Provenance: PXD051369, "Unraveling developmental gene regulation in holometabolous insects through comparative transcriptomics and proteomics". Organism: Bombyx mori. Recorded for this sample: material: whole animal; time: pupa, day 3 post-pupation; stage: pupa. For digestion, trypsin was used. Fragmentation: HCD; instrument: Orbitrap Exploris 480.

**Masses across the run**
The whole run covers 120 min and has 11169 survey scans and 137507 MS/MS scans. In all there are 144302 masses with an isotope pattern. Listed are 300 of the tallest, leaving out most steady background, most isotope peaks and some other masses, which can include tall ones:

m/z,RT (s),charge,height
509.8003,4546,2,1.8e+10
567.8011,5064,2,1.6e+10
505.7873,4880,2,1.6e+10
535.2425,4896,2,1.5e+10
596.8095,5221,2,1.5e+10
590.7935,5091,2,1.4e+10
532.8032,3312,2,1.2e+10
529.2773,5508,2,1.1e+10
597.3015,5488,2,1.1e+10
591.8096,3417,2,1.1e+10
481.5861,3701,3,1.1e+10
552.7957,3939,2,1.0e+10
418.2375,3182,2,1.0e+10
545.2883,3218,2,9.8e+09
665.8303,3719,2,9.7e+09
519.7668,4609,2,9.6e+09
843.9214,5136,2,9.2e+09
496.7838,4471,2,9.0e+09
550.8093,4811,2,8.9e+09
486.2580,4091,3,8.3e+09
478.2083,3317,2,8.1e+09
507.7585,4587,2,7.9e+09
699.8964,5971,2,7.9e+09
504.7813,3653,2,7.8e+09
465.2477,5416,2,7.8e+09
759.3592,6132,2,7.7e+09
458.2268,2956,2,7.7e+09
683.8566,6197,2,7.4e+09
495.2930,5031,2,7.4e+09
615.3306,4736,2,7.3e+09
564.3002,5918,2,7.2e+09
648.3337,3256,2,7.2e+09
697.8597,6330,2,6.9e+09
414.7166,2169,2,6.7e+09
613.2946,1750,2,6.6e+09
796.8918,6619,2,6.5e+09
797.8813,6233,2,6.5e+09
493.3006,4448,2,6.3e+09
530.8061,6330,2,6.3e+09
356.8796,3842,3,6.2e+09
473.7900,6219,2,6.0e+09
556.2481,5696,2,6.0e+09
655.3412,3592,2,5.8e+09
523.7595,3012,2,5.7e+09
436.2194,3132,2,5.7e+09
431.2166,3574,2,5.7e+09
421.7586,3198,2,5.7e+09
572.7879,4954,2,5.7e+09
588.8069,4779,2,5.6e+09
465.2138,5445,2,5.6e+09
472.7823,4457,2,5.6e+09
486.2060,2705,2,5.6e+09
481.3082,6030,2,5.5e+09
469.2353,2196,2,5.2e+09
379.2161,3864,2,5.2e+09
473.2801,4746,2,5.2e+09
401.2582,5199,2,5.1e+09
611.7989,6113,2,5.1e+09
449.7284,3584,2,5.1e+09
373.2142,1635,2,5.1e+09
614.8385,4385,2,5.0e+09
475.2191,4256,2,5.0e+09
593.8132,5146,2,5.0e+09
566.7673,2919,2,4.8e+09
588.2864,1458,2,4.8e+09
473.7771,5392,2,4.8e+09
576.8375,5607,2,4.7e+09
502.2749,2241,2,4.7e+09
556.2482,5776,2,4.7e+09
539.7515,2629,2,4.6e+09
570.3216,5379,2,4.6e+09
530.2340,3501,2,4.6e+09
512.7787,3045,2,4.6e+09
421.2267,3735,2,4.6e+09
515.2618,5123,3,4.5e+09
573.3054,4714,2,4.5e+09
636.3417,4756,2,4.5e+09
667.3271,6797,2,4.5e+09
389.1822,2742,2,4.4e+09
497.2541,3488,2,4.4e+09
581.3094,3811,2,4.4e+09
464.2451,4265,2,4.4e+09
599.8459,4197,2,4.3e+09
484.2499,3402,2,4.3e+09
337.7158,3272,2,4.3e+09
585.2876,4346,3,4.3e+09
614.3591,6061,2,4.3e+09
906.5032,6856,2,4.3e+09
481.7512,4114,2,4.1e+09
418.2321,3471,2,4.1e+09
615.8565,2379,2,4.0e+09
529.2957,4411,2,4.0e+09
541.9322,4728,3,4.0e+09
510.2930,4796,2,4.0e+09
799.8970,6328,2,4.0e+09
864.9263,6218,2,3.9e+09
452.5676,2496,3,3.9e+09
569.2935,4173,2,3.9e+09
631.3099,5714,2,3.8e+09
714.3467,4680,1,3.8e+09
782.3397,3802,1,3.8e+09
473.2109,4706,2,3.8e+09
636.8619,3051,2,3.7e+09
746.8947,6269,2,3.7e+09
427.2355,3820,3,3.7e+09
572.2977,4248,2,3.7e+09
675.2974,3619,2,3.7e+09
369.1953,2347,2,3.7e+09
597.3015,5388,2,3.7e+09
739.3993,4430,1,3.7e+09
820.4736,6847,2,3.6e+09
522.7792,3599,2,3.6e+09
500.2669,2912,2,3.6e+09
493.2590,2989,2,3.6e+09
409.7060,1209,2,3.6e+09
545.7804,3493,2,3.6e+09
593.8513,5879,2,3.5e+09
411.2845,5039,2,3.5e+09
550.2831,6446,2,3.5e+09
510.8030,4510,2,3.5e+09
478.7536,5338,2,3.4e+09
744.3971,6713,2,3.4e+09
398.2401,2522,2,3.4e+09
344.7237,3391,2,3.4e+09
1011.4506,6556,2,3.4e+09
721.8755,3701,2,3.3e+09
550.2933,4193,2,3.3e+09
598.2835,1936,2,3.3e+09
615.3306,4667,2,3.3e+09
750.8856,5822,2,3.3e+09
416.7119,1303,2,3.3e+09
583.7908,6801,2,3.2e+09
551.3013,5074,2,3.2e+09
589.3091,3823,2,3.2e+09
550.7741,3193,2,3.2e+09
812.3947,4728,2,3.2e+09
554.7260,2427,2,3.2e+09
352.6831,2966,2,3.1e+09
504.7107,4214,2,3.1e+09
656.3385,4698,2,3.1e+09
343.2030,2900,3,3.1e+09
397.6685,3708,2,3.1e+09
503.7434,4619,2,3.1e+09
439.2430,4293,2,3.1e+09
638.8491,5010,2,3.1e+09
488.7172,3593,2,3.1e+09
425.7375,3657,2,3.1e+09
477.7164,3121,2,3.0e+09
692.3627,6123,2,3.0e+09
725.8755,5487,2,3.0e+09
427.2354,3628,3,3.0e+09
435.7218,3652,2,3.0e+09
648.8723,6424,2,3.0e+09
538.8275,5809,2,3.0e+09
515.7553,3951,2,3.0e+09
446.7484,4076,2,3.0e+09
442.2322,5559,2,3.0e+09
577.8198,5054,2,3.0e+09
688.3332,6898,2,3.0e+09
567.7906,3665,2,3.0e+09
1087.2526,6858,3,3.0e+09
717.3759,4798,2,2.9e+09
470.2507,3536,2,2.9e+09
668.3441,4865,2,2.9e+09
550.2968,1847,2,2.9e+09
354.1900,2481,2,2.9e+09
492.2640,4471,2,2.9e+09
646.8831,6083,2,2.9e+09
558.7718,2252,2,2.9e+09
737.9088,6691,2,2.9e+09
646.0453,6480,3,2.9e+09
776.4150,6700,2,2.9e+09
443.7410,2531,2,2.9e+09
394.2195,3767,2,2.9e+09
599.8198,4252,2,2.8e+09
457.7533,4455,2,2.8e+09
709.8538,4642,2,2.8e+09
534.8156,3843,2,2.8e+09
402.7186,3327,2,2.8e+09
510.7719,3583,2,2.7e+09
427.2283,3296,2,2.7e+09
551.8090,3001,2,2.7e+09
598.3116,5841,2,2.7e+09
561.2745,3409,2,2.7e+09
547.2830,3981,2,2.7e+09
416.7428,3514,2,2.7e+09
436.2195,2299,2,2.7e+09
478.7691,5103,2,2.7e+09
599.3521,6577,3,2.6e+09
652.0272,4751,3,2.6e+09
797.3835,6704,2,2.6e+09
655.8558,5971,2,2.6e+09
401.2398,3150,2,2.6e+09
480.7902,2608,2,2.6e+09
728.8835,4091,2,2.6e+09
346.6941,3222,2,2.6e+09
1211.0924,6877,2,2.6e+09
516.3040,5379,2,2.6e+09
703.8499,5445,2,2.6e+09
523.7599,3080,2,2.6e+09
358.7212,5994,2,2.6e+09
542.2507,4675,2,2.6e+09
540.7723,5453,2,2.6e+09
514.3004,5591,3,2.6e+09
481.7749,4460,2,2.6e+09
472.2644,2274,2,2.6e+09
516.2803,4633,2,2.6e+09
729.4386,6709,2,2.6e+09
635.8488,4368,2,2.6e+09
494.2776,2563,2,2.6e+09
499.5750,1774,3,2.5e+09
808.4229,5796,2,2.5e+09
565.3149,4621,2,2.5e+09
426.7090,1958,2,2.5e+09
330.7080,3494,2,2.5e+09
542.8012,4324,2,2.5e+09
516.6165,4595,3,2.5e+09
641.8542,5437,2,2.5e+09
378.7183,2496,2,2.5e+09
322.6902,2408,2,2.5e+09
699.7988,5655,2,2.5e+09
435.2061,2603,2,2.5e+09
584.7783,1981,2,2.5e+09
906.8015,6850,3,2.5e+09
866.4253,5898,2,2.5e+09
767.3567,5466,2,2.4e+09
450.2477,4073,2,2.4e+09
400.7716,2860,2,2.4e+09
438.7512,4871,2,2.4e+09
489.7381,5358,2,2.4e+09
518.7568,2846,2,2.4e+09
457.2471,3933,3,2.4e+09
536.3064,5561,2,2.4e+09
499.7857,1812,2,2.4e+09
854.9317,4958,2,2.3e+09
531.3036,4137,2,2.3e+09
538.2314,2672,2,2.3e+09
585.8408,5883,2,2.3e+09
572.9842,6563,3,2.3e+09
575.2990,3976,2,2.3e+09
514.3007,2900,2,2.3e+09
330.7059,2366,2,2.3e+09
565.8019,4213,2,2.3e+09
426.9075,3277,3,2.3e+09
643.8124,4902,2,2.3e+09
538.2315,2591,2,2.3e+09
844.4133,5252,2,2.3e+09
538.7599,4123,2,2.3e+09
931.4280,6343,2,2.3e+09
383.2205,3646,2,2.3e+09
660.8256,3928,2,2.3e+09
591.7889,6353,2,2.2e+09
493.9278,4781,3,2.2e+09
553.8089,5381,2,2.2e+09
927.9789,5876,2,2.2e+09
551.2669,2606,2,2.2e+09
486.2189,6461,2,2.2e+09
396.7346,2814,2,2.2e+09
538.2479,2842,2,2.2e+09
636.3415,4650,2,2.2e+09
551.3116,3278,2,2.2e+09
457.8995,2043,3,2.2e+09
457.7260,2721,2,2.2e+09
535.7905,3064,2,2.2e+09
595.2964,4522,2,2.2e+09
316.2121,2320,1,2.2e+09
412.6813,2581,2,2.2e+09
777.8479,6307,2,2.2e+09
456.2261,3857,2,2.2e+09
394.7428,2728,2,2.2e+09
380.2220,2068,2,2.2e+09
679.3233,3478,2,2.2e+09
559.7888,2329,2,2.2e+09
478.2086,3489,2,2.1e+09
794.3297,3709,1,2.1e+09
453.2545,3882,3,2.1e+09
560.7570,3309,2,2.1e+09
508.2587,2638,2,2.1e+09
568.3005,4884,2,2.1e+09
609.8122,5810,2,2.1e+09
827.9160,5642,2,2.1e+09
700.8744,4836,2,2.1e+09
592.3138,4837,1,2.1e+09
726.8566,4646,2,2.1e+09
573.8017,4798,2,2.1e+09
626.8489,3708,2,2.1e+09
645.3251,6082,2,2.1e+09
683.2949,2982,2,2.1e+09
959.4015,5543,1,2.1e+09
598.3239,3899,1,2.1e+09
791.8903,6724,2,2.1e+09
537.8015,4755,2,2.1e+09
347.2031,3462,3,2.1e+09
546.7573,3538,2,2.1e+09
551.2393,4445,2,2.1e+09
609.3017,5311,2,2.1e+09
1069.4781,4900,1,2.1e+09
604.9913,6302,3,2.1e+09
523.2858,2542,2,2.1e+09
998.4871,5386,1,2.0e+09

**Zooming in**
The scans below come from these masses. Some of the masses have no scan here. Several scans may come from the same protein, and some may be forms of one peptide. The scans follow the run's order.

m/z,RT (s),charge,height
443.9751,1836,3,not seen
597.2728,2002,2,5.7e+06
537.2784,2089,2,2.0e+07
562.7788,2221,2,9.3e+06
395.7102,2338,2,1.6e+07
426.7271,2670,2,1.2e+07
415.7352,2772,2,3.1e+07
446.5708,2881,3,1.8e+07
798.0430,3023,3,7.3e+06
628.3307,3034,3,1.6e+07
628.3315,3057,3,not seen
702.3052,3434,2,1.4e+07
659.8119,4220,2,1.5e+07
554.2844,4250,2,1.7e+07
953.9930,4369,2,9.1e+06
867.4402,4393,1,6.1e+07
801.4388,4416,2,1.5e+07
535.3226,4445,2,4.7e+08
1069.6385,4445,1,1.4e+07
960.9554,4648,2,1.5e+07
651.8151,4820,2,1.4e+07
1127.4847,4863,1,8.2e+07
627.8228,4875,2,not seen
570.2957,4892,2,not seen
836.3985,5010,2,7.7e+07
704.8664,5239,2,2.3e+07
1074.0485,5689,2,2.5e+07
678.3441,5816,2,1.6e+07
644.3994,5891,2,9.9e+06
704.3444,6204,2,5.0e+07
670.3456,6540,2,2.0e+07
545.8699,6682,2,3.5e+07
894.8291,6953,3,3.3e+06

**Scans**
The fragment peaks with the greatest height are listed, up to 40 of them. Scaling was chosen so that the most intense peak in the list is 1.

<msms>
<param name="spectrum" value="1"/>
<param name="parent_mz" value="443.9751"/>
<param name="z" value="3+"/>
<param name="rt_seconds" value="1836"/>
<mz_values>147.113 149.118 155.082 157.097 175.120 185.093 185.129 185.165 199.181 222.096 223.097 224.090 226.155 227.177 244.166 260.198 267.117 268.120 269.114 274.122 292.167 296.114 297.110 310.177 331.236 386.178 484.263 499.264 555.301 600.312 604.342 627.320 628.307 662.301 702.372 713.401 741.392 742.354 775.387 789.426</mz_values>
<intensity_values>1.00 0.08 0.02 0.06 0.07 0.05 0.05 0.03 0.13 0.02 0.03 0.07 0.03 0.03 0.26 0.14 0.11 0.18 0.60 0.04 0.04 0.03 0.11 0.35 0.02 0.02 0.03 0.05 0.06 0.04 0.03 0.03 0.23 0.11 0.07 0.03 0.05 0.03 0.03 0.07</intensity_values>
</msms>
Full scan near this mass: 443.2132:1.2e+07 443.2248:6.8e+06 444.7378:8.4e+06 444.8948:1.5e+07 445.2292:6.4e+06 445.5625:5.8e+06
Plausible peptides: unknown

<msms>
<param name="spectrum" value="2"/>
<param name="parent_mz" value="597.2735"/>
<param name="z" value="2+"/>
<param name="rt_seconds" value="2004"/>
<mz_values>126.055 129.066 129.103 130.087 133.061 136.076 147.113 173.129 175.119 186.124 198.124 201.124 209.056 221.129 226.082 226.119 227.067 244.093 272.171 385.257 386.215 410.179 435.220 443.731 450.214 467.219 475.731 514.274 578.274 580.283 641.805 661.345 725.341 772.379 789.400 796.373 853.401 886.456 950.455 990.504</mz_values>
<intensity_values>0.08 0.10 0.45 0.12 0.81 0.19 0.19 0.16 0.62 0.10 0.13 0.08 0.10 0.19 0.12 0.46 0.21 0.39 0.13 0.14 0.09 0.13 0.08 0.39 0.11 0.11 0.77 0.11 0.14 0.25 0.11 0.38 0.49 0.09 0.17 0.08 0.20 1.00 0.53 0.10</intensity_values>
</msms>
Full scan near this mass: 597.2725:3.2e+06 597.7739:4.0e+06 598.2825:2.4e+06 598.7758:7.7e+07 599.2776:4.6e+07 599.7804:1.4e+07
Plausible peptides:
1. DQPQFQQM(+15.99)R: 99%
Protein: UV excision repair protein RAD23 (100328606, D2CZY1)
Matched peaks: y1 175.119, y3 450.214, y4 578.274, y5 725.341, y6 853.401, y7 950.455, y7++ 475.731, b2 244.093, y3-CH4SO 386.215, y4-CH4SO 514.274, y5-CH4SO 661.345, y6-CH4SO 789.400, y7-CH4SO 886.456, y7-CH4SO++ 443.731, y7-NH3++ 467.219, b2-H2O 226.082, b2-NH3 227.067

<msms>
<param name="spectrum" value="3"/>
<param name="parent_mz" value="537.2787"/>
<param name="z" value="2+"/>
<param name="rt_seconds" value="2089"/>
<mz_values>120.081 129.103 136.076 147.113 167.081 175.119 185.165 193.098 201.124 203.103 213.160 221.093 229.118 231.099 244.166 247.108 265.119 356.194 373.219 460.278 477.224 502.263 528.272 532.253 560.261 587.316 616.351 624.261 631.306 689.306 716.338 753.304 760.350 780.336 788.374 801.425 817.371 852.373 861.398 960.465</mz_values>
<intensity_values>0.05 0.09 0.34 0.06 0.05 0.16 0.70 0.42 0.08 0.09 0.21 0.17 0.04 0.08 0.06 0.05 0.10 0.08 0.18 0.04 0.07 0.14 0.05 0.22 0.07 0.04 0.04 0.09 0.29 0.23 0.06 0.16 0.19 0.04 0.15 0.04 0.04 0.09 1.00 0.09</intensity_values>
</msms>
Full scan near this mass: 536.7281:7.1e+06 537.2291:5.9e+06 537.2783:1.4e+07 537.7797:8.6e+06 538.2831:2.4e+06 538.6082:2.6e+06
Plausible peptides:
1. LVTEEEPTR: 99%
Protein: Importin N-terminal domain-containing protein (A0A8R2LUL3)
Matched peaks: y1 175.119, y3 373.219, y4 502.263, y5 631.306, y6 760.350, y7 861.398, y8 960.465, b2 213.160, y3-NH3 356.194, a2 185.165, p-H2O++ 528.272, int VT 201.124, int TE-CO 203.103, int TE 231.099

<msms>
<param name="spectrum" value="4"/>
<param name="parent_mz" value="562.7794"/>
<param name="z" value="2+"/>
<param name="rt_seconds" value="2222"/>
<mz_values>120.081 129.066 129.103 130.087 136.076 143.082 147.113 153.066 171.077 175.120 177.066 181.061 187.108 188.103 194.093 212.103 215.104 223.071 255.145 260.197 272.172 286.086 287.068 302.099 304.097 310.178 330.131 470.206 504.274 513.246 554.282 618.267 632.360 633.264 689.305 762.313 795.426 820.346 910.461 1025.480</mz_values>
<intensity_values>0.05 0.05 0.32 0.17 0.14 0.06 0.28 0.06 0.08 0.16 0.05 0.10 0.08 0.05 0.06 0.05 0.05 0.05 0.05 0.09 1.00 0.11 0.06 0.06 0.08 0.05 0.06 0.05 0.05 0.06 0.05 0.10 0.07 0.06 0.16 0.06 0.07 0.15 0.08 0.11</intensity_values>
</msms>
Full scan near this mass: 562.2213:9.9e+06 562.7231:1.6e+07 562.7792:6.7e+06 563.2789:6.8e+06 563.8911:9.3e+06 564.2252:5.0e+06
Plausible peptides:
1. VDDYKDELK: 99%
Protein: Prefoldin subunit 4 (101737652, A0A8R1WNF8)
Matched peaks: y1 147.113, y2 260.197, y4 504.274, y5 632.360, y6 795.426, y7 910.461, y8 1025.480, y8++ 513.246, b2 215.104, b3 330.131, y1-H2O 129.103, y1-NH3 130.087, a2 187.108, imm(Y) 136.076

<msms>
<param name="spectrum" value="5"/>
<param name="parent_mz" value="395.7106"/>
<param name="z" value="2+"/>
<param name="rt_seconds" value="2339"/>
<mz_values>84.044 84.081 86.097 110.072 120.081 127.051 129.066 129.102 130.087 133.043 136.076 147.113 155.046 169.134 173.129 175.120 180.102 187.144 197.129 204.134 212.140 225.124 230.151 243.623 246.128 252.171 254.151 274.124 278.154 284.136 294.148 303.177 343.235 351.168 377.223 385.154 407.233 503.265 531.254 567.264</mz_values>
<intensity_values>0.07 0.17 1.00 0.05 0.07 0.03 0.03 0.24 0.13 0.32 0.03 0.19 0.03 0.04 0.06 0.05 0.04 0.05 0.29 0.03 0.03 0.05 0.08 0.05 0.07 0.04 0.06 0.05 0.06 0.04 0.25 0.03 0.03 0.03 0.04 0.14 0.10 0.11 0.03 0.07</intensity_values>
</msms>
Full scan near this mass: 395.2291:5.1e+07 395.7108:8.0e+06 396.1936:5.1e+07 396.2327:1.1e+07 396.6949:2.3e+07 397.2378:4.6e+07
Plausible peptides:
1. GNELVMK: 80%
Protein: NECAP PHear domain-containing protein (A0A8R2LX44), if the peptide is right
Matched peaks: y1 147.113, y2 278.154, y3 377.223, y1-H2O 129.102, y1-NH3 130.087, b2-NH3 155.046, imm(E-H2O) 84.044, imm(K-NH3) 84.081, imm(L/I) 86.097

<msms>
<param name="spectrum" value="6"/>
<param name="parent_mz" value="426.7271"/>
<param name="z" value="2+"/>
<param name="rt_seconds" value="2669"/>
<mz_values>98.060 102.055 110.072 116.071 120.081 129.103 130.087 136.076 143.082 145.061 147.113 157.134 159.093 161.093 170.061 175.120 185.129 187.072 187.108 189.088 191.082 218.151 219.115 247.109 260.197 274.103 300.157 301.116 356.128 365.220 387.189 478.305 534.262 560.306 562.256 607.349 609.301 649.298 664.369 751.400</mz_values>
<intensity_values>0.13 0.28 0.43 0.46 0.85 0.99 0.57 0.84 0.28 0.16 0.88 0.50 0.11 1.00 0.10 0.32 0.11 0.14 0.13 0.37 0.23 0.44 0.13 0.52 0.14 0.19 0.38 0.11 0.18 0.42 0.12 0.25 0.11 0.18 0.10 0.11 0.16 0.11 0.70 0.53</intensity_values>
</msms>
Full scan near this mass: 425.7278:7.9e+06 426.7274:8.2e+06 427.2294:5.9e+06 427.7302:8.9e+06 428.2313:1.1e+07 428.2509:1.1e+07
Plausible peptides:
1. TSGELFAK: 99%
Protein: NECAP PHear domain-containing protein (A0A8R2LX44)
Matched peaks: y1 147.113, y2 218.151, y3 365.220, y4 478.305, y5 607.349, y6 664.369, y7 751.400, b2 189.088, y1-H2O 129.103, y1-NH3 130.087, a2 161.093, int SG 145.061, int GE 187.072, int FA 219.115, int SGE 274.103, int GEL 300.157, int SGEL 387.189, imm(E) 102.055, imm(F) 120.081

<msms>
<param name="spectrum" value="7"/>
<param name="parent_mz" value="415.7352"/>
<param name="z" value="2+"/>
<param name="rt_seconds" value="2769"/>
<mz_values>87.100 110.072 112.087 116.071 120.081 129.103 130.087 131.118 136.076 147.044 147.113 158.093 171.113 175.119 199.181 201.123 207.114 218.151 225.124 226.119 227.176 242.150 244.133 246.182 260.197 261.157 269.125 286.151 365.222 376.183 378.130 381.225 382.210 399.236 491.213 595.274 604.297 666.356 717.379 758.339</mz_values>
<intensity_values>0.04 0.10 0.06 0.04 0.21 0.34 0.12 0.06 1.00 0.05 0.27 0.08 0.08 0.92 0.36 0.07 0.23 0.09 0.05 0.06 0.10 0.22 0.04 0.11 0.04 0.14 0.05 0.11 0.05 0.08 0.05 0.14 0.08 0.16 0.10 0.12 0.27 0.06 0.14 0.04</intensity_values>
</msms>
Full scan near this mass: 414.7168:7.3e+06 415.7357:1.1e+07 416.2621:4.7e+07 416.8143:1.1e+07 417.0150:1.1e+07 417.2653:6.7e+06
Plausible peptides:
1. ILLDDNK: 95%
Protein: UV excision repair protein RAD23 (100328606, D2CZY1)
Matched peaks: y1 147.113, y2 261.157, y3 376.183, y4 491.213, y5 604.297, y6 717.379, b2 227.176, y1-H2O 129.103, y1-NH3 130.087, y2-NH3 244.133, a2 199.181

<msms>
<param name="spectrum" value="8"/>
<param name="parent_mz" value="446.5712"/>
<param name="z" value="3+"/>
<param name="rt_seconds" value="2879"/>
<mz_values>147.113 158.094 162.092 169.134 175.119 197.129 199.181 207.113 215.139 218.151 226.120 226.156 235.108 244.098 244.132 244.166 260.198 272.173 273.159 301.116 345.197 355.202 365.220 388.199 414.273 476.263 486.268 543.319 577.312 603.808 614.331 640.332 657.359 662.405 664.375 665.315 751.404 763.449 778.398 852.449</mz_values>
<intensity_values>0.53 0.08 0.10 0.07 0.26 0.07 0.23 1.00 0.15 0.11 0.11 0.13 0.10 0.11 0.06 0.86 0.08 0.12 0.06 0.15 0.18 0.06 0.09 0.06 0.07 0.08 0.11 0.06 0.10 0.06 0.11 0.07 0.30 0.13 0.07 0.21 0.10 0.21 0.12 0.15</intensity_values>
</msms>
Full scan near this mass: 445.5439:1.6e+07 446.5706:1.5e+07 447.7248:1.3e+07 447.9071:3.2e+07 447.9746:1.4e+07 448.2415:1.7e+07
Against scan 6, the neutral mass is about 485.25 Da heavier. The peaks in common include scan 6's y1, y2, y3, y6 and y7.
Plausible peptides:
1. LEDKTSGELFAK: 99%
Protein: NECAP PHear domain-containing protein (A0A8R2LX44)
Matched peaks: y1 147.113, y2 218.151, y3 365.220, y6 664.375, y7 751.404, y8 852.449, y11-H2O++ 603.808, a2 215.139

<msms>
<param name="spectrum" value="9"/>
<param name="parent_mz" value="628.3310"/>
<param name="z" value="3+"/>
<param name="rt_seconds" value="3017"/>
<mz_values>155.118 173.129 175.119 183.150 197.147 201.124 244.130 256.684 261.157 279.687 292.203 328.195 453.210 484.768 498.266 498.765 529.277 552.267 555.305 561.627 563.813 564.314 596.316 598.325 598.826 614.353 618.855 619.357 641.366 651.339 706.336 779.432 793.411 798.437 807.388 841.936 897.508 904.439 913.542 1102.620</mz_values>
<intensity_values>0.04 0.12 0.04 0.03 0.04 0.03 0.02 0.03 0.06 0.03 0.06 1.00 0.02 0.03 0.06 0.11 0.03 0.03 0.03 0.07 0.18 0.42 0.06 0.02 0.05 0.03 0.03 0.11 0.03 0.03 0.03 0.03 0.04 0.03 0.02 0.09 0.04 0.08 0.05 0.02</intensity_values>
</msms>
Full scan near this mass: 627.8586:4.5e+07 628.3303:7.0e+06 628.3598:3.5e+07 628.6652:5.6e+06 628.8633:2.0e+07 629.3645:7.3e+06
Plausible peptides:
1. TVPPEEVVKPTTAETER: 90%
Protein: UV excision repair protein RAD23 (100328606, D2CZY1)
Matched peaks: y1 175.119, y6 706.336, y7 807.388, y8 904.439, y14++ 793.411, y14+++ 529.277, y15++ 841.936, y15+++ 561.627, b2 201.124, a2 173.129

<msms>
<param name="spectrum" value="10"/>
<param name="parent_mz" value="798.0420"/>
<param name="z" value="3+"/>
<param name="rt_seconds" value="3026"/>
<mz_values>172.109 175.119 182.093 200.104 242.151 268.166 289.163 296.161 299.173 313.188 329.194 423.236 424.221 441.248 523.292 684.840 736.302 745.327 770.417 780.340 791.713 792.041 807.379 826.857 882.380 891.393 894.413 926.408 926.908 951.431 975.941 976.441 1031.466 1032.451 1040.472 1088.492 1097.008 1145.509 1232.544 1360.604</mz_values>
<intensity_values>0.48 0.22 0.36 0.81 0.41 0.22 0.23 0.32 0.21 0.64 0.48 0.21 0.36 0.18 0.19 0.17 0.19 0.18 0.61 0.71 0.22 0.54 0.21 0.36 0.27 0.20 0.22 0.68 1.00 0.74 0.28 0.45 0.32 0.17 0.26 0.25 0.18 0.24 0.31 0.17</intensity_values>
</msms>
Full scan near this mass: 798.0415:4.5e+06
Plausible peptides:
1. QAIQVAQYEQSGHGSGGSGGYPGR via the M+1 peak: 95%
Protein: Putative cuticle protein (BmorCPG20, C0H6E7)
Matched peaks: y1 175.119, y3 329.194, y9 807.379, y10 894.413, y11 951.431, y12 1088.492, y13 1145.509, y14 1232.544, y15 1360.604, y16++ 745.327, y17++ 826.857, y19++ 926.408, y20++ 975.941, b2 200.104, b3 313.188, b4 441.248, y18-NH3++ 882.380, y21-NH3++ 1031.466, b2-H2O 182.093, b3-NH3 296.161, b4-H2O 423.236, b4-NH3 424.221, b5-NH3 523.292, a2 172.109, p-H2O+++ 791.713, p-NH3+++ 792.041, int IQ 242.151, int QVA 299.173, y19++ M+1 926.908, y20++ M+1 976.441

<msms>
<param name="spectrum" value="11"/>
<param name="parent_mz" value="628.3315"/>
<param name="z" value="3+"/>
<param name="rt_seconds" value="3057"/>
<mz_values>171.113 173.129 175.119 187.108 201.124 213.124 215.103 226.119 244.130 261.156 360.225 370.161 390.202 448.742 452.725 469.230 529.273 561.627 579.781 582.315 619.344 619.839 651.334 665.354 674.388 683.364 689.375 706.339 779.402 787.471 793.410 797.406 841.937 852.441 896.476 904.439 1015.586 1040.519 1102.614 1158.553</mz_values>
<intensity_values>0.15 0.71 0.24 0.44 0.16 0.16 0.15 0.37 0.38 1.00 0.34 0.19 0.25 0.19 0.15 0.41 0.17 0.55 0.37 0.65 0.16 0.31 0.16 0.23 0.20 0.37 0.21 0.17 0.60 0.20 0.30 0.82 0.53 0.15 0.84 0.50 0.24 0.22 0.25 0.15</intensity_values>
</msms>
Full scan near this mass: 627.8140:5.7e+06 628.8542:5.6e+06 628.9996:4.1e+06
Same precursor as scan 9. The peaks in common include scan 9's b2, y1, y6, y8, y14++, y14+++, y15++ and y15+++.
Plausible peptides:
1. TVPPEEVVKPTTAETER: 90%
Protein: UV excision repair protein RAD23 (100328606, D2CZY1)
Matched peaks: y1 175.119, y6 706.339, y8 904.439, y8++ 452.725, y14++ 793.410, y14+++ 529.273, y15++ 841.937, y15+++ 561.627, b2 201.124, a2 173.129, int PPEEVV 651.334

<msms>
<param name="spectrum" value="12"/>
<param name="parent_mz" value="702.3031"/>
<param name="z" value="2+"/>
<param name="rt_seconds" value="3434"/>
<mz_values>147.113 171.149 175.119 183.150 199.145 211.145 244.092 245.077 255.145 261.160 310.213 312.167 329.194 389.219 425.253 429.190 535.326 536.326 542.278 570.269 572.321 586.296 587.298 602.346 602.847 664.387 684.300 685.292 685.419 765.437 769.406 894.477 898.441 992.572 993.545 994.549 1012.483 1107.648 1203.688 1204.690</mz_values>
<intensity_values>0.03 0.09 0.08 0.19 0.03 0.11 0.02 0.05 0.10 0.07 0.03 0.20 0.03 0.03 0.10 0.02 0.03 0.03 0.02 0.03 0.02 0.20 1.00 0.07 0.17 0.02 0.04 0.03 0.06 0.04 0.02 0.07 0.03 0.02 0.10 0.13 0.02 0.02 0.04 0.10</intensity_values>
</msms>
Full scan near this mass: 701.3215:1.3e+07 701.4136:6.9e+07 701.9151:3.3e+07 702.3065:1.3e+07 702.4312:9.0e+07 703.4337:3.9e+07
Plausible peptides:
1. FGSHINLENEED: 70%
Protein: Prefoldin subunit 4 (101737652, A0A8R1WNF8), if the peptide is right
Matched peaks: b4 429.190, b5 542.278, b7 769.406, b8 898.441, b9 1012.483, y2-H2O 245.077

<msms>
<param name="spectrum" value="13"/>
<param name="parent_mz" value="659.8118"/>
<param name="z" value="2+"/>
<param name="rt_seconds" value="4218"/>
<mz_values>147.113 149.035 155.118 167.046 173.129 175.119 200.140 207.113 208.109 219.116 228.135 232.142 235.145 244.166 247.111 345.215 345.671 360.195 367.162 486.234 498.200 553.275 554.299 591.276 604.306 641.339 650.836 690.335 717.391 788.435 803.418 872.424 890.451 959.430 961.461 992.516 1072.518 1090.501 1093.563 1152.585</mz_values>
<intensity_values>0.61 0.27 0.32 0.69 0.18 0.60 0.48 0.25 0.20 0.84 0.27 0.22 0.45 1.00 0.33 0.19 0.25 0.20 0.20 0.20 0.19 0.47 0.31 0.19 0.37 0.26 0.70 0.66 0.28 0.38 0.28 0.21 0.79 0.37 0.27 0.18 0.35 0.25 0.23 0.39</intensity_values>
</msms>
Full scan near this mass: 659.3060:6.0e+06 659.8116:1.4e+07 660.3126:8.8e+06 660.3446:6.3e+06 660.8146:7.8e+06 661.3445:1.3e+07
Plausible peptides:
1. M(+15.99)VLSAC(+57.02)SPYFK: 99%
Protein: BTB domain-containing protein (A0A8R2M461)
Matched peaks: y1 147.113, y4 554.299, y8 959.430, y9 1072.518, b2 247.111, b3 360.195, a2 219.116

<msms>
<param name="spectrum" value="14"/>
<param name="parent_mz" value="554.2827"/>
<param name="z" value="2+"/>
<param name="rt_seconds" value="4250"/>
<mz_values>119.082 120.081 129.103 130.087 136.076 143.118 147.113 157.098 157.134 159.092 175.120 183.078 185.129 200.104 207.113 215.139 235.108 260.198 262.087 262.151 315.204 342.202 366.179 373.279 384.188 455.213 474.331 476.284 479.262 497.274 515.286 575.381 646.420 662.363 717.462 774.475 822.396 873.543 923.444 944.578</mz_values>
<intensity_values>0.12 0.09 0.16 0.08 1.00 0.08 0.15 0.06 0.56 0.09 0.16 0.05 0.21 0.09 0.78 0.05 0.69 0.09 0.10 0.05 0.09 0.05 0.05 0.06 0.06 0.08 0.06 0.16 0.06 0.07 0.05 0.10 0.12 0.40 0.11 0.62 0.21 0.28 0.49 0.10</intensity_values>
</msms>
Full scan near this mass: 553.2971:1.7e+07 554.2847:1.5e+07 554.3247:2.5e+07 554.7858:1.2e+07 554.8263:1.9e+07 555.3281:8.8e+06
Plausible peptides:
1. AITC(+57.02)WTLSR: 99%
Protein: Importin N-terminal domain-containing protein (A0A8R2LUL3)
Matched peaks: y1 175.120, y2 262.151, y4 476.284, y5 662.363, y6 822.396, y7 923.444, b2 185.129, a2 157.134, imm(W) 159.092
Likely co-fragmented peptide: YAVGAATTILK/2 at m/z 554.32, with y1 147.113, b2 235.108, y2 260.198, y3 373.279, y4 474.331, y5 575.381, y6 646.420, y8 774.475, y9 873.543, y10 944.578

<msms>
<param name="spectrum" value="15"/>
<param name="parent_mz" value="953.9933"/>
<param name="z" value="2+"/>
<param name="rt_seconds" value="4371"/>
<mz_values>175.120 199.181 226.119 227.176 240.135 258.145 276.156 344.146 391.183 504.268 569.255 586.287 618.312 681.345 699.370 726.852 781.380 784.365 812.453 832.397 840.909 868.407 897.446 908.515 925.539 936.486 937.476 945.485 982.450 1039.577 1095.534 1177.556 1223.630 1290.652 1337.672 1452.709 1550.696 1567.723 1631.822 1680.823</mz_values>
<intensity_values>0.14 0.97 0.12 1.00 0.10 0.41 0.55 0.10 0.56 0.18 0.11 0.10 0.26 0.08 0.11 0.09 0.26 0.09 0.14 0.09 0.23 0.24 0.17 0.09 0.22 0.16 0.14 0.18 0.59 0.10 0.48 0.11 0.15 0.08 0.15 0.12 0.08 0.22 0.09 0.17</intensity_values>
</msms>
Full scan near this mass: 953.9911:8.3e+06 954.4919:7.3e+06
Relative to scan 7, the neutral mass is about 1076.52 Da heavier. Shared peaks include that scan's b2. Moved by the same mass: scan 7's y1 to 1223.630 (y10 here), y2 to 1337.672 (y11 here), y3 to 1452.709 (y12 here), y4 to 1567.723 (y13 here), y5 to 1680.823 (y14 here).
Plausible peptides:
1. ILLDDNKINSYNIDEK: 99%
Protein: UV excision repair protein RAD23 (100328606, D2CZY1)
Matched peaks: y2 276.156, y3 391.183, y4 504.268, y5 618.312, y6 781.380, y7 868.407, y8 982.450, y9 1095.534, y10 1223.630, y11 1337.672, y12 1452.709, y12++ 726.852, y13 1567.723, y13++ 784.365, y14 1680.823, y14++ 840.909, y15++ 897.446, b2 227.176, b7 812.453, b8 925.539, b9 1039.577, b14 1631.822, y2-H2O 258.145, y13-NH3 1550.696, y14-NH3++ 832.397, b8-NH3 908.515, a2 199.181, p-NH3++ 945.485, int LDD 344.146

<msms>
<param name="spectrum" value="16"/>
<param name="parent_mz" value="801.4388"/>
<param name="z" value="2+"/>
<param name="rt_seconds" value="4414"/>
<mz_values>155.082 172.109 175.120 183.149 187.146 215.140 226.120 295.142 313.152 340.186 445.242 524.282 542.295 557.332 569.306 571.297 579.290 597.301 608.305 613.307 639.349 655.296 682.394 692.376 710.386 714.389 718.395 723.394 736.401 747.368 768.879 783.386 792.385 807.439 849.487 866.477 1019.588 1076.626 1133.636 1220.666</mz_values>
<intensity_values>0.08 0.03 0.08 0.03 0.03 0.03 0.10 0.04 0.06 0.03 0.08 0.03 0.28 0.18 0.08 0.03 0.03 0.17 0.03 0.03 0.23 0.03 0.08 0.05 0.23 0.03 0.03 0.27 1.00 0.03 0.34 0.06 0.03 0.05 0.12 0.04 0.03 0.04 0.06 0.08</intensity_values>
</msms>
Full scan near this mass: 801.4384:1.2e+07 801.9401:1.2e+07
Plausible peptides:
1. GVPGASGGGLLPPPPGGSK: 99%
Protein: NECAP PHear domain-containing protein (A0A8R2LX44)
Matched peaks: y5 445.242, y6 542.295, y7 639.349, y8 736.401, y9 849.487, y11 1019.588, y13 1133.636, y14 1220.666, y17++ 723.394, b11 866.477, y6-H2O 524.282, y8-H2O 718.395, y17-H2O++ 714.389, int PG 155.082, int PGA 226.120, int PGAS 313.152

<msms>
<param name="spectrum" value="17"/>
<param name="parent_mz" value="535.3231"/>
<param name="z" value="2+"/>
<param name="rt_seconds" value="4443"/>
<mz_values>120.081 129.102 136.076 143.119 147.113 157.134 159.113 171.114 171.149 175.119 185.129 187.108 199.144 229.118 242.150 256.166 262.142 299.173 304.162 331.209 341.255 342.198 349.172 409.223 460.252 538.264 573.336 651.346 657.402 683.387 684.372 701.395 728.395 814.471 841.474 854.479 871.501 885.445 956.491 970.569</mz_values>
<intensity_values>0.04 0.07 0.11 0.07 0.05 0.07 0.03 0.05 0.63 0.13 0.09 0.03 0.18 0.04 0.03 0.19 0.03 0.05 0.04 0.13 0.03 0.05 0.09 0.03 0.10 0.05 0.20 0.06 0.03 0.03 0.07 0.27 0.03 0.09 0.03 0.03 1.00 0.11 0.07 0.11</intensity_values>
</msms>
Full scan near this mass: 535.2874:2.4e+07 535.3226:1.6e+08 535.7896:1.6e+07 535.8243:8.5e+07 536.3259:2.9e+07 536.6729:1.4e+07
Plausible peptides:
1. VVGLQLEGVR: 99%
Protein: Putative cuticle protein (BmorCPG20, C0H6E7)
Matched peaks: y1 175.119, y3 331.209, y4 460.252, y5 573.336, y6 701.395, y8 871.501, y9 970.569, b2 199.144, b3 256.166, y6-H2O 683.387, y6-NH3 684.372, y6-H2O++ 342.198, y8-NH3 854.479, a2 171.149, int GL-CO 143.119, int GL 171.114, int LQ 242.150, int GLQ 299.173
Likely co-fragmented peptide: IAAYIESFR/2 at m/z 535.29, with b2 185.129, y3 409.223, y4 538.264, y5 651.346, y7 885.445, y8 956.491

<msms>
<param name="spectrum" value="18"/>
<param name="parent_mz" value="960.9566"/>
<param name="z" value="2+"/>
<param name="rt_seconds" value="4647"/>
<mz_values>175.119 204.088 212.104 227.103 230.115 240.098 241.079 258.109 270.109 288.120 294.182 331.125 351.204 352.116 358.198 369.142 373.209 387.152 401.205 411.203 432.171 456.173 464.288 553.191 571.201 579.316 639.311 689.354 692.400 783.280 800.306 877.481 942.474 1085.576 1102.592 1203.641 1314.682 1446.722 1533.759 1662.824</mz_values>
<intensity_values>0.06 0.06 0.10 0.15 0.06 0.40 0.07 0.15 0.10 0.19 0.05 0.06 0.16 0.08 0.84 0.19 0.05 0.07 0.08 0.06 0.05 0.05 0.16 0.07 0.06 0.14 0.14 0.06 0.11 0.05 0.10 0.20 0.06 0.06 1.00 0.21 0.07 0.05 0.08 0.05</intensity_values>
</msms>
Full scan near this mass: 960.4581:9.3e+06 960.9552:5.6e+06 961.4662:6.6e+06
Plausible peptides:
1. EQESDQTPQGQLDLGFK via the M+1 peak: 99%
Protein: NECAP PHear domain-containing protein (A0A8R2LX44)
Matched peaks: y2 294.182, y3 351.204, y4 464.288, y5 579.316, y6 692.400, y8 877.481, y10 1102.592, y11 1203.641, y13 1446.722, y14 1533.759, b2 258.109, b3 387.152, y10-NH3 1085.576, y12-NH3 1314.682, b2-H2O 240.098, b3-H2O 369.142, b4-H2O 456.173, b5-H2O 571.201, b7-H2O 800.306, a2 230.115, int SDQ 331.125, int PQGQ 411.203, int SDQT 432.171, int PQGQLD 639.311

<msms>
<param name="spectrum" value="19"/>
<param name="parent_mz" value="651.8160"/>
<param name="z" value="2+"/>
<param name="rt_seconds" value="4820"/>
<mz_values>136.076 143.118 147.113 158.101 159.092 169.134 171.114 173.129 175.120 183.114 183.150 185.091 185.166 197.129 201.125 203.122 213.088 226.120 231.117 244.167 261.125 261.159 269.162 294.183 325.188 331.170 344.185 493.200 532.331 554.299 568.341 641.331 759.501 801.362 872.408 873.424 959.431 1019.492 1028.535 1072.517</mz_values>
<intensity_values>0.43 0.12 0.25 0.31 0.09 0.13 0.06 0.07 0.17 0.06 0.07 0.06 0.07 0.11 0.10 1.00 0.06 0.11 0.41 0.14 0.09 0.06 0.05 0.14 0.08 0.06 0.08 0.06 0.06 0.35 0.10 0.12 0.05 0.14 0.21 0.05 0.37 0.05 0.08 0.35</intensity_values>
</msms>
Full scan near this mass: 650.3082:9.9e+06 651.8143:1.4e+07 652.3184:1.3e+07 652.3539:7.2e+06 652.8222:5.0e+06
Relative to scan 13, the neutral mass is about 15.99 Da lighter. The peaks in common include scan 13's y1, y4, y8 and y9. Moved by the same mass: that scan's b2 to 231.117.
Plausible peptides:
1. MVLSAC(+57.02)SPYFK: 99%
Protein: BTB domain-containing protein (A0A8R2M461)
Matched peaks: y1 147.113, y2 294.183, y4 554.299, y5 641.331, y6 801.362, y7 872.408, y8 959.431, y9 1072.517, b2 231.117, a2 203.122, int LS-CO 173.129, int LS-H2O 183.114, int SP 185.091, int LS 201.125, int PY 261.125, imm(Y) 136.076

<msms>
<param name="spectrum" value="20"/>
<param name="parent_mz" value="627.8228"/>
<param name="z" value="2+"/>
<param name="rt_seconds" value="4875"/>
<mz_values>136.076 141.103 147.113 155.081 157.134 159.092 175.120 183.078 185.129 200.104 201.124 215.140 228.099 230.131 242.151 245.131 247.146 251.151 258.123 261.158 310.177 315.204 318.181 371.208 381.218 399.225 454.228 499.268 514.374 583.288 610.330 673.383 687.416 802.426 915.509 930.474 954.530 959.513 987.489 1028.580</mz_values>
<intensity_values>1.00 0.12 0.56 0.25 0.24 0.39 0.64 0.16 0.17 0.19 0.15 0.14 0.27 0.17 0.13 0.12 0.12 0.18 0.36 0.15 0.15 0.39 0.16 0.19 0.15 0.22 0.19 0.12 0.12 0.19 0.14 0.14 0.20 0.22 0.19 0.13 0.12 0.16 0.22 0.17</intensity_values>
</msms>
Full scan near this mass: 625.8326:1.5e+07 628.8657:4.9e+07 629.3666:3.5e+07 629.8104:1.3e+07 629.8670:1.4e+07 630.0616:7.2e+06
Plausible peptides:
1. YSEM(+15.99)DVILLR: 60%
Protein: Importin N-terminal domain-containing protein (A0A8R2LUL3), if the peptide is right
Matched peaks: y1 175.120, y4 514.374, imm(Y) 136.076

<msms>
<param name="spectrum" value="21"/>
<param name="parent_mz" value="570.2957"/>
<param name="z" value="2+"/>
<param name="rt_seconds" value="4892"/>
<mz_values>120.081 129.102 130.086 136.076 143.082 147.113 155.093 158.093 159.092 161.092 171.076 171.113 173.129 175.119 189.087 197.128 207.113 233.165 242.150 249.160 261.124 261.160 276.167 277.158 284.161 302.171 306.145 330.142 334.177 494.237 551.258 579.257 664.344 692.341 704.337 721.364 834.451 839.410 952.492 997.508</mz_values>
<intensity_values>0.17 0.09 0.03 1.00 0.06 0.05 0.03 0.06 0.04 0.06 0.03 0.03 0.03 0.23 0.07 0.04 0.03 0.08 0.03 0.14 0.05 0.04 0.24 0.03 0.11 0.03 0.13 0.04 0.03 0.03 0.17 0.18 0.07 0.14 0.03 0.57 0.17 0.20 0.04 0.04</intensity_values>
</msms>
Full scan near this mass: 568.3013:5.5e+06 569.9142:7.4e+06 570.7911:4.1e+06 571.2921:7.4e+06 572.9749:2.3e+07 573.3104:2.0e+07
Plausible peptides:
1. AAYIGLGFGDR: 99%
Protein: NECAP PHear domain-containing protein (A0A8R2LX44)
Matched peaks: y1 175.119, y4 494.237, y5 551.258, y6 664.344, y7 721.364, y8 834.451, y9 997.508, b2 143.082, b3 306.145, y1-NH3 158.093, y3-NH3 330.142, y7-NH3 704.337, int IG 171.113, int YI-CO 249.160, int YI 277.158, int YIG 334.177, imm(F) 120.081, imm(Y) 136.076

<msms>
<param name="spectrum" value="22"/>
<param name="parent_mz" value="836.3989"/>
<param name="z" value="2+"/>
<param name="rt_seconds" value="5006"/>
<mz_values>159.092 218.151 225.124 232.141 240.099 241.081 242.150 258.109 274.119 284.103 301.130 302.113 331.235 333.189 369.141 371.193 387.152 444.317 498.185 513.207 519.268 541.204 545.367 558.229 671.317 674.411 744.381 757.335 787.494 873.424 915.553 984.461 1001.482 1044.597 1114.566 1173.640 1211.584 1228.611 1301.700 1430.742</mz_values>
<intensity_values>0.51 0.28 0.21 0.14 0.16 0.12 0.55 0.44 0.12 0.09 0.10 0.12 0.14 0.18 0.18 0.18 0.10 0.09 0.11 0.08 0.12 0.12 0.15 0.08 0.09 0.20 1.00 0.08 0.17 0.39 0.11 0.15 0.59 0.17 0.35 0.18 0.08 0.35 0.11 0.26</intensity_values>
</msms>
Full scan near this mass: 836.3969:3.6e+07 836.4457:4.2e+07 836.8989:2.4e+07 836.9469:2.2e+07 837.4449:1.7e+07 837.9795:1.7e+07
Plausible peptides:
1. AADWNLQEPQWTGR: 99%
Protein: NECAP PHear domain-containing protein (A0A8R2LX44)
Matched peaks: y2 232.141, y3 333.189, y4 519.268, y6 744.381, y7 873.424, y8 1001.482, y9 1114.566, y10 1228.611, b3 258.109, b5 558.229, b6 671.317, y8-NH3 984.461, y10-NH3 1211.584, b3-H2O 240.099, b5-NH3 541.204, int DW-CO 274.119, int WN 301.130, int DW 302.113, imm(W) 159.092
Likely co-fragmented peptide: IQEQEEQIETLIAK/2 at m/z 836.45, with y2 218.151, b2 242.150, y3 331.235, b3 371.193, y4 444.317, y5 545.367, y6 674.411, b6 757.335, y7 787.494, y8 915.553, y9 1044.597, y10 1173.640, y11 1301.700, y12 1430.742

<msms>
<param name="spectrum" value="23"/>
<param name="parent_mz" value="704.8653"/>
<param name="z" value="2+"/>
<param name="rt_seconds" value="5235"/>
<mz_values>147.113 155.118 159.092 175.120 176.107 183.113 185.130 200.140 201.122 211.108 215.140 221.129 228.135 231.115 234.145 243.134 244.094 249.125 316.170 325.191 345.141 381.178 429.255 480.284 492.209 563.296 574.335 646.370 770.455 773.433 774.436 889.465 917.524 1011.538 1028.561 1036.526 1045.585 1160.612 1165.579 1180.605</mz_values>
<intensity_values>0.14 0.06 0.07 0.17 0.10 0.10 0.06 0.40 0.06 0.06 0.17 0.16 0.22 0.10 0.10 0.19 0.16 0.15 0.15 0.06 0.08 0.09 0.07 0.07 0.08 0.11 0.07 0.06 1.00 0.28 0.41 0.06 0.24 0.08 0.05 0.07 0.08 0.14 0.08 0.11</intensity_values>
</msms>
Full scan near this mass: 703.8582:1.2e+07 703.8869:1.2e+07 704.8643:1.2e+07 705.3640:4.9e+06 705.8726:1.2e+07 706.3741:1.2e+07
Plausible peptides:
1. FTDQFPVQLSAR: 99%
Protein: Importin N-terminal domain-containing protein (A0A8R2LUL3)
Matched peaks: y1 175.120, y5 574.335, y7 770.455, y8 917.524, y9 1045.585, y10 1160.612, b2 249.125, b4 492.209, y9-NH3 1028.561, b2-H2O 231.115, a2 221.129, int PVQ 325.191, int TDQ 345.141

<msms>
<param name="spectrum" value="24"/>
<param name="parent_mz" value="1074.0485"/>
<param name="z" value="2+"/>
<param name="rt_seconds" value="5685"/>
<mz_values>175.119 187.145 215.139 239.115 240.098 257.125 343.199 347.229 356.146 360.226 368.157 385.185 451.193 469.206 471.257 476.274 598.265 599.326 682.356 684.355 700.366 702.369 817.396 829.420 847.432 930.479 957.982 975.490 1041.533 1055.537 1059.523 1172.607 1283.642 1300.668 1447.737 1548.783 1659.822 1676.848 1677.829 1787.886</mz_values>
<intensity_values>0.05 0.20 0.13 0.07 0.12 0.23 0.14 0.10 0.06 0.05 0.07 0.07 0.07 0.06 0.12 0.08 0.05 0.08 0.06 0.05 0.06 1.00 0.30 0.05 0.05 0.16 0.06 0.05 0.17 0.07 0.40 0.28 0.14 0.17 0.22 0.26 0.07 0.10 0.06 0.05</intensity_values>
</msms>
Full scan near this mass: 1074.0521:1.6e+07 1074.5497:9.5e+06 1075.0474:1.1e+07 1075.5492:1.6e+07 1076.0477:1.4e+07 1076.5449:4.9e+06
Plausible peptides:
1. TLQQQTFQIEIDPEETVK: 99%
Protein: UV excision repair protein RAD23 (100328606, D2CZY1)
Matched peaks: y3 347.229, y4 476.274, y6 702.369, y7 817.396, y8 930.479, y9 1059.523, y10 1172.607, y11 1300.668, y12 1447.737, y13 1548.783, y14 1676.848, b2 215.139, b3 343.199, b4 471.257, b6 700.366, b7 847.432, b8 975.490, y6-H2O 684.355, y11-NH3 1283.642, y14-NH3 1659.822, y15-NH3 1787.886, y16-H2O++ 957.982, b6-H2O 682.356, b7-H2O 829.420, a2 187.145, int QQ 257.125, int PEE 356.146, int QQQ 385.185

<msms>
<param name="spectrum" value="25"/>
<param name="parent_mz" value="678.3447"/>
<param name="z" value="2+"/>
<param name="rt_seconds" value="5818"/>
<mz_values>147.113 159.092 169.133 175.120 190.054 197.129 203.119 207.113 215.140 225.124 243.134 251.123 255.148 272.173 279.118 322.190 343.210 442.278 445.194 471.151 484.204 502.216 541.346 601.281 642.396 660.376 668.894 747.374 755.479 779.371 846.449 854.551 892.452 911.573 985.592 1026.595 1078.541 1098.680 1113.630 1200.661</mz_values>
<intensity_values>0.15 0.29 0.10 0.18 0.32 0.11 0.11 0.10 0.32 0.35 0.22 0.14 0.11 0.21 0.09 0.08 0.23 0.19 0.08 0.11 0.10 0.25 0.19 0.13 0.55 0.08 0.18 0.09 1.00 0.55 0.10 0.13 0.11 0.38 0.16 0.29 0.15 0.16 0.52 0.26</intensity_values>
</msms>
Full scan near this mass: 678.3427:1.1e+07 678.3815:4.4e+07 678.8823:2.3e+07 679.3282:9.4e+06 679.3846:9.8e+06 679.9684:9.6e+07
Plausible peptides:
1. (+42.01)-M(+15.99)DTYESVILVK: 60%
Protein: NECAP PHear domain-containing protein (A0A8R2LX44), if the peptide is right
Matched peaks: y1 147.113, b1 190.054

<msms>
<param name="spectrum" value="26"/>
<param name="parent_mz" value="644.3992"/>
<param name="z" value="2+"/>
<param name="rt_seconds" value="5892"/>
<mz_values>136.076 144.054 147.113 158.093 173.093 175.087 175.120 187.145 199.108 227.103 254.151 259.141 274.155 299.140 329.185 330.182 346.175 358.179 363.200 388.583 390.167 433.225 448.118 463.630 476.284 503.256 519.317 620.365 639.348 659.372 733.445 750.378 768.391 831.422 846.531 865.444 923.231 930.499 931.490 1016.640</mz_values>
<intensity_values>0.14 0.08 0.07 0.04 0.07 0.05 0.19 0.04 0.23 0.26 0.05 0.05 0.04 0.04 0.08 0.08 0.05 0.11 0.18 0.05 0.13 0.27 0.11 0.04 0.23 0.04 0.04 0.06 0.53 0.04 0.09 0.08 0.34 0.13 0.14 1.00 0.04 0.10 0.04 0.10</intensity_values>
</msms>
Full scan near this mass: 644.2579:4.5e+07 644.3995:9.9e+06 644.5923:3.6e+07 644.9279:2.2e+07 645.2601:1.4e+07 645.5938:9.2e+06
Plausible peptides:
1. ATVGIIITTIASK: 90%
Protein: Importin N-terminal domain-containing protein (A0A8R2LUL3)
Matched peaks: y1 147.113, y5 519.317, y6 620.365, y7 733.445, y8 846.531, y10 1016.640, b2 173.093, b4 329.185, b3-H2O 254.151

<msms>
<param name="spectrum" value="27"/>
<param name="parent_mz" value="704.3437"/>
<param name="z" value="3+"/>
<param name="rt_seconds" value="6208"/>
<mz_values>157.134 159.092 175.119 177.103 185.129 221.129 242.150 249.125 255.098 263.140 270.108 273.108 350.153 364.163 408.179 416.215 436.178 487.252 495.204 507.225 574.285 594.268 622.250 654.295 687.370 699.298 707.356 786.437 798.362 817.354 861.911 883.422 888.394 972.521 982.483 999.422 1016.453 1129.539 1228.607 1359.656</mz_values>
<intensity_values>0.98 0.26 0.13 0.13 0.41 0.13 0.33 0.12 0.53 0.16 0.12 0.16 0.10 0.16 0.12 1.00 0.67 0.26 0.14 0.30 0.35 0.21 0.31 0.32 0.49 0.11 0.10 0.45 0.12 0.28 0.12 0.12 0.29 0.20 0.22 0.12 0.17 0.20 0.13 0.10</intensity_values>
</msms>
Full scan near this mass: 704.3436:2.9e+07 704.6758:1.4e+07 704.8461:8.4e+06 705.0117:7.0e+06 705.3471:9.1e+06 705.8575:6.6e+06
Plausible peptides:
1. ALGFPEHMVIQAYFAC(+57.02)EK: 99%
Protein: UV excision repair protein RAD23 (100328606, D2CZY1)
Matched peaks: y4 507.225, y5 654.295, y6 817.354, y7 888.394, y8 1016.453, y9 1129.539, y10 1228.607, y11 1359.656, y14++ 861.911, b2 185.129, b3 242.150, b8 883.422, b9 982.483, y8-NH3 999.422, a2 157.134, int PEH 364.163, int PEHM 495.204, int PEHMV 594.268, int PEHMVI 707.356

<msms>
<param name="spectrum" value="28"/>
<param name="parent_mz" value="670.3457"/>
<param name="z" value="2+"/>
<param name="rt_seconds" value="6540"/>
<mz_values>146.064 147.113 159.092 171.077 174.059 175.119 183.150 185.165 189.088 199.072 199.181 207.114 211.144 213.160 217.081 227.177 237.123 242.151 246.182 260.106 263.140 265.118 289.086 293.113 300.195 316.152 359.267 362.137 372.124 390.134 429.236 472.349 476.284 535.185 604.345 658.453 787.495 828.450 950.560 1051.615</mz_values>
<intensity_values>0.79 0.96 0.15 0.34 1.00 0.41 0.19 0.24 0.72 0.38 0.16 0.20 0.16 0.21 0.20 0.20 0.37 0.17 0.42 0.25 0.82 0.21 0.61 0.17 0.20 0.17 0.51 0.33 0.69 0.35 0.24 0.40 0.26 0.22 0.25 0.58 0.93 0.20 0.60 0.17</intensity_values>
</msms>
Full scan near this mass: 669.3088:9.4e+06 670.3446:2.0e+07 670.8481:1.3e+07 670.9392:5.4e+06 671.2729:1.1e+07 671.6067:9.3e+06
Plausible peptides:
1. (+42.01)-MDTYESVILVK: 99%
Protein: NECAP PHear domain-containing protein (A0A8R2LX44)
Matched peaks: y1 147.113, y2 246.182, y3 359.267, y4 472.349, y6 658.453, y7 787.495, y8 950.560, y9 1051.615, b1 174.059, b2 289.086, b3 390.134, b3-H2O 372.124, b4-H2O 535.185, a1 146.064, a3 362.137, int VI-CO 185.165, int DT-CO 189.088, int DT-H2O 199.072, int IL-CO 199.181, int VI 213.160, int DT 217.081, int IL 227.177, int TY-CO 237.123, int TY 265.118, int YE 293.113, int SVI 300.195, int ESV 316.152, int ESVI 429.236

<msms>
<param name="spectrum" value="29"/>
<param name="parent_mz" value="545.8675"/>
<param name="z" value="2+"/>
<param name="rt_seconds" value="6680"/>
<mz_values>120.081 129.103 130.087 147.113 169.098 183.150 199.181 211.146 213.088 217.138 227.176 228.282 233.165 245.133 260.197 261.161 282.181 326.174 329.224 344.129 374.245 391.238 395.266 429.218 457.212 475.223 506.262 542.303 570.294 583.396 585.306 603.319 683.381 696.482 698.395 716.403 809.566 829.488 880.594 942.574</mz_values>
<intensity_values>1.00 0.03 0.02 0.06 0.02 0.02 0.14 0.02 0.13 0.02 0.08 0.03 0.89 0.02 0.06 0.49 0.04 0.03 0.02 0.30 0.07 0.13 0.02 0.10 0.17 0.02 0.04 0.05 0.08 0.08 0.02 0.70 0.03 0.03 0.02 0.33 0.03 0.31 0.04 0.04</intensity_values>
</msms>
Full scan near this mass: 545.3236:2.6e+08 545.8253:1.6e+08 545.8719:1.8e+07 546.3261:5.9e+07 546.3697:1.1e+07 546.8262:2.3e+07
Plausible peptides:
1. LPALLPVLVR: 90%
Protein: Importin N-terminal domain-containing protein (A0A8R2LUL3)
Matched peaks: y5 583.396, y6 696.482, y7 809.566, y8 880.594, b2 211.146, b3 282.181, b4 395.266, a2 183.150
Likely co-fragmented peptide: FLILPDMLK/2 at m/z 545.32, with y1 147.113, y2 260.197, b2 261.161, b3 374.245, y3 391.238, y5 603.319, y6 716.403, y7 829.488, y8 942.574

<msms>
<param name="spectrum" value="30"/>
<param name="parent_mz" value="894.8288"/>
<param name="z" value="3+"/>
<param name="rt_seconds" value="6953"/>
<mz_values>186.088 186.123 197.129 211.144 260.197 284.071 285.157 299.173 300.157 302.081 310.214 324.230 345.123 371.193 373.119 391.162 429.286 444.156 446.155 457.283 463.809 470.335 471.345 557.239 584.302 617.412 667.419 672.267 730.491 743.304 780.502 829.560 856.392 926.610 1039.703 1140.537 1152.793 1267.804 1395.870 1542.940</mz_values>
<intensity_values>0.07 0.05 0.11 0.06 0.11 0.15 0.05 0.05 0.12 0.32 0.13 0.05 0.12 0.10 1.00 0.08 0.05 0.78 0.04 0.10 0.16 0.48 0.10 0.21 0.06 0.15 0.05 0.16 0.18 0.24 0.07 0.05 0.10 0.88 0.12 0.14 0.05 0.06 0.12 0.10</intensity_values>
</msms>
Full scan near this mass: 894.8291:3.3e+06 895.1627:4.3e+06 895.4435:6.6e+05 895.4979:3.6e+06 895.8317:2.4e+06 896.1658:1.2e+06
Plausible peptides:
1. C(+39.99)SAAALDALANVFGADLLPVLFPILK: 70%
Protein: Importin N-terminal domain-containing protein (A0A8R2LUL3), if the peptide is right
Matched peaks: y2 260.197, y4 470.335, y6 730.491, y7 829.560, y8 926.610, y8++ 463.809, y9 1039.703, y10 1152.793, y11 1267.804, y13 1395.870, y14 1542.940, b3 302.081, b4 373.119, b5 444.156, b6 557.239, b7 672.267, b8 743.304, b9 856.392, b12 1140.537, b3-H2O 284.071, a4 345.123, int AN 186.088, int PV 197.129, int LP 211.144, int ANV 285.157, int LAN 299.173, int ALD 300.157, int LPV 310.214, int LLP 324.230, int AALD 371.193, int FGAD 391.162, int PVLF 457.283, int PVLFPI 667.419

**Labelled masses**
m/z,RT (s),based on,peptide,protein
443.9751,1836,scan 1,no label,-
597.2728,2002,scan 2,DQPQFQQM(+15.99)R,UV excision repair protein RAD23 (D2CZY1)
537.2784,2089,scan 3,LVTEEEPTR,Importin N-terminal domain-containing protein (A0A8R2LUL3)
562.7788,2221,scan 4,VDDYKDELK,Prefoldin subunit 4 (A0A8R1WNF8)
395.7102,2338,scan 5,GNELVMK (uncertain),"NECAP PHear domain-containing protein (A0A8R2LX44), if the peptide is right"
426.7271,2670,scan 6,TSGELFAK,NECAP PHear domain-containing protein (A0A8R2LX44)
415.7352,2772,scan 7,ILLDDNK,UV excision repair protein RAD23 (D2CZY1)
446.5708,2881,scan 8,LEDKTSGELFAK,NECAP PHear domain-containing protein (A0A8R2LX44)
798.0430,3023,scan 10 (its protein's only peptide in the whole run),QAIQVAQYEQSGHGSGGSGGYPGR via the M+1 peak,BmorCPG20 (rests on one peptide)
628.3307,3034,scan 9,TVPPEEVVKPTTAETER,UV excision repair protein RAD23 (D2CZY1)
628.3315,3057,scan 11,TVPPEEVVKPTTAETER,UV excision repair protein RAD23 (D2CZY1)
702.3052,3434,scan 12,FGSHINLENEED (uncertain),"Prefoldin subunit 4 (A0A8R1WNF8), if the peptide is right"
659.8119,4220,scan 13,M(+15.99)VLSAC(+57.02)SPYFK,BTB domain-containing protein (A0A8R2M461)
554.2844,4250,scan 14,AITC(+57.02)WTLSR,Importin N-terminal domain-containing protein (A0A8R2LUL3)
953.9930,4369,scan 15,ILLDDNKINSYNIDEK,UV excision repair protein RAD23 (D2CZY1)
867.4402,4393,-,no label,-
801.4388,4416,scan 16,GVPGASGGGLLPPPPGGSK,NECAP PHear domain-containing protein (A0A8R2LX44)
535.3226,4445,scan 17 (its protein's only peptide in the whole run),VVGLQLEGVR,BmorCPG20 (rests on one peptide)
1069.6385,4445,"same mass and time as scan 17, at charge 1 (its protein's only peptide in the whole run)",VVGLQLEGVR,BmorCPG20 (rests on one peptide)
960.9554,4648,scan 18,EQESDQTPQGQLDLGFK via the M+1 peak,NECAP PHear domain-containing protein (A0A8R2LX44)
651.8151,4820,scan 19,MVLSAC(+57.02)SPYFK,BTB domain-containing protein (A0A8R2M461)
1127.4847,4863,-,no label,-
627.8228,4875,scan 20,YSEM(+15.99)DVILLR (uncertain),"Importin N-terminal domain-containing protein (A0A8R2LUL3), if the peptide is right"
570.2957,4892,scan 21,AAYIGLGFGDR,NECAP PHear domain-containing protein (A0A8R2LX44)
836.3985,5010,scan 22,AADWNLQEPQWTGR,NECAP PHear domain-containing protein (A0A8R2LX44)
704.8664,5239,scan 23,FTDQFPVQLSAR,Importin N-terminal domain-containing protein (A0A8R2LUL3)
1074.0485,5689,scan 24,TLQQQTFQIEIDPEETVK,UV excision repair protein RAD23 (D2CZY1)
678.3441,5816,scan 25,(+42.01)-M(+15.99)DTYESVILVK (uncertain),"NECAP PHear domain-containing protein (A0A8R2LX44), if the peptide is right"
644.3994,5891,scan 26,ATVGIIITTIASK,Importin N-terminal domain-containing protein (A0A8R2LUL3)
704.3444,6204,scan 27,ALGFPEHMVIQAYFAC(+57.02)EK,UV excision repair protein RAD23 (D2CZY1)
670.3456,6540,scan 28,(+42.01)-MDTYESVILVK,NECAP PHear domain-containing protein (A0A8R2LX44)
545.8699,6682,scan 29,LPALLPVLVR,Importin N-terminal domain-containing protein (A0A8R2LUL3)
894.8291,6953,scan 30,C(+39.99)SAAALDALANVFGADLLPVLFPILK (uncertain),"Importin N-terminal domain-containing protein (A0A8R2LUL3), if the peptide is right"

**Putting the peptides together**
- Scans 2, 7, 9, 11, 15, 24 and 27: 6 peptides of UV excision repair protein RAD23 (100328606, D2CZY1). These scans cover residues 7-24, 51-66, 106-122, 198-206 and 291-308 of its 324 residues.
- Scans 3, 14, 23, 26 and 29: 5 peptides of Importin N-terminal domain-containing protein (A0A8R2LUL3). These scans cover residues 57-65, 108-120, 297-306, 466-474 and 882-893 of its 900 residues. Scans 20 and 30 may belong here too.
- Scans 6, 8, 16, 18, 21, 22 and 28: 7 peptides of NECAP PHear domain-containing protein (A0A8R2LX44). These scans cover residues 1-11, 30-43, 57-68, 100-110, 130-146 and 171-189 of its 239 residues. Scans 5 and 25 may belong here too.
- Scans 10 and 17: 2 peptides of Putative cuticle protein (BmorCPG20, C0H6E7). These scans cover residues 116-149 of its 159 residues.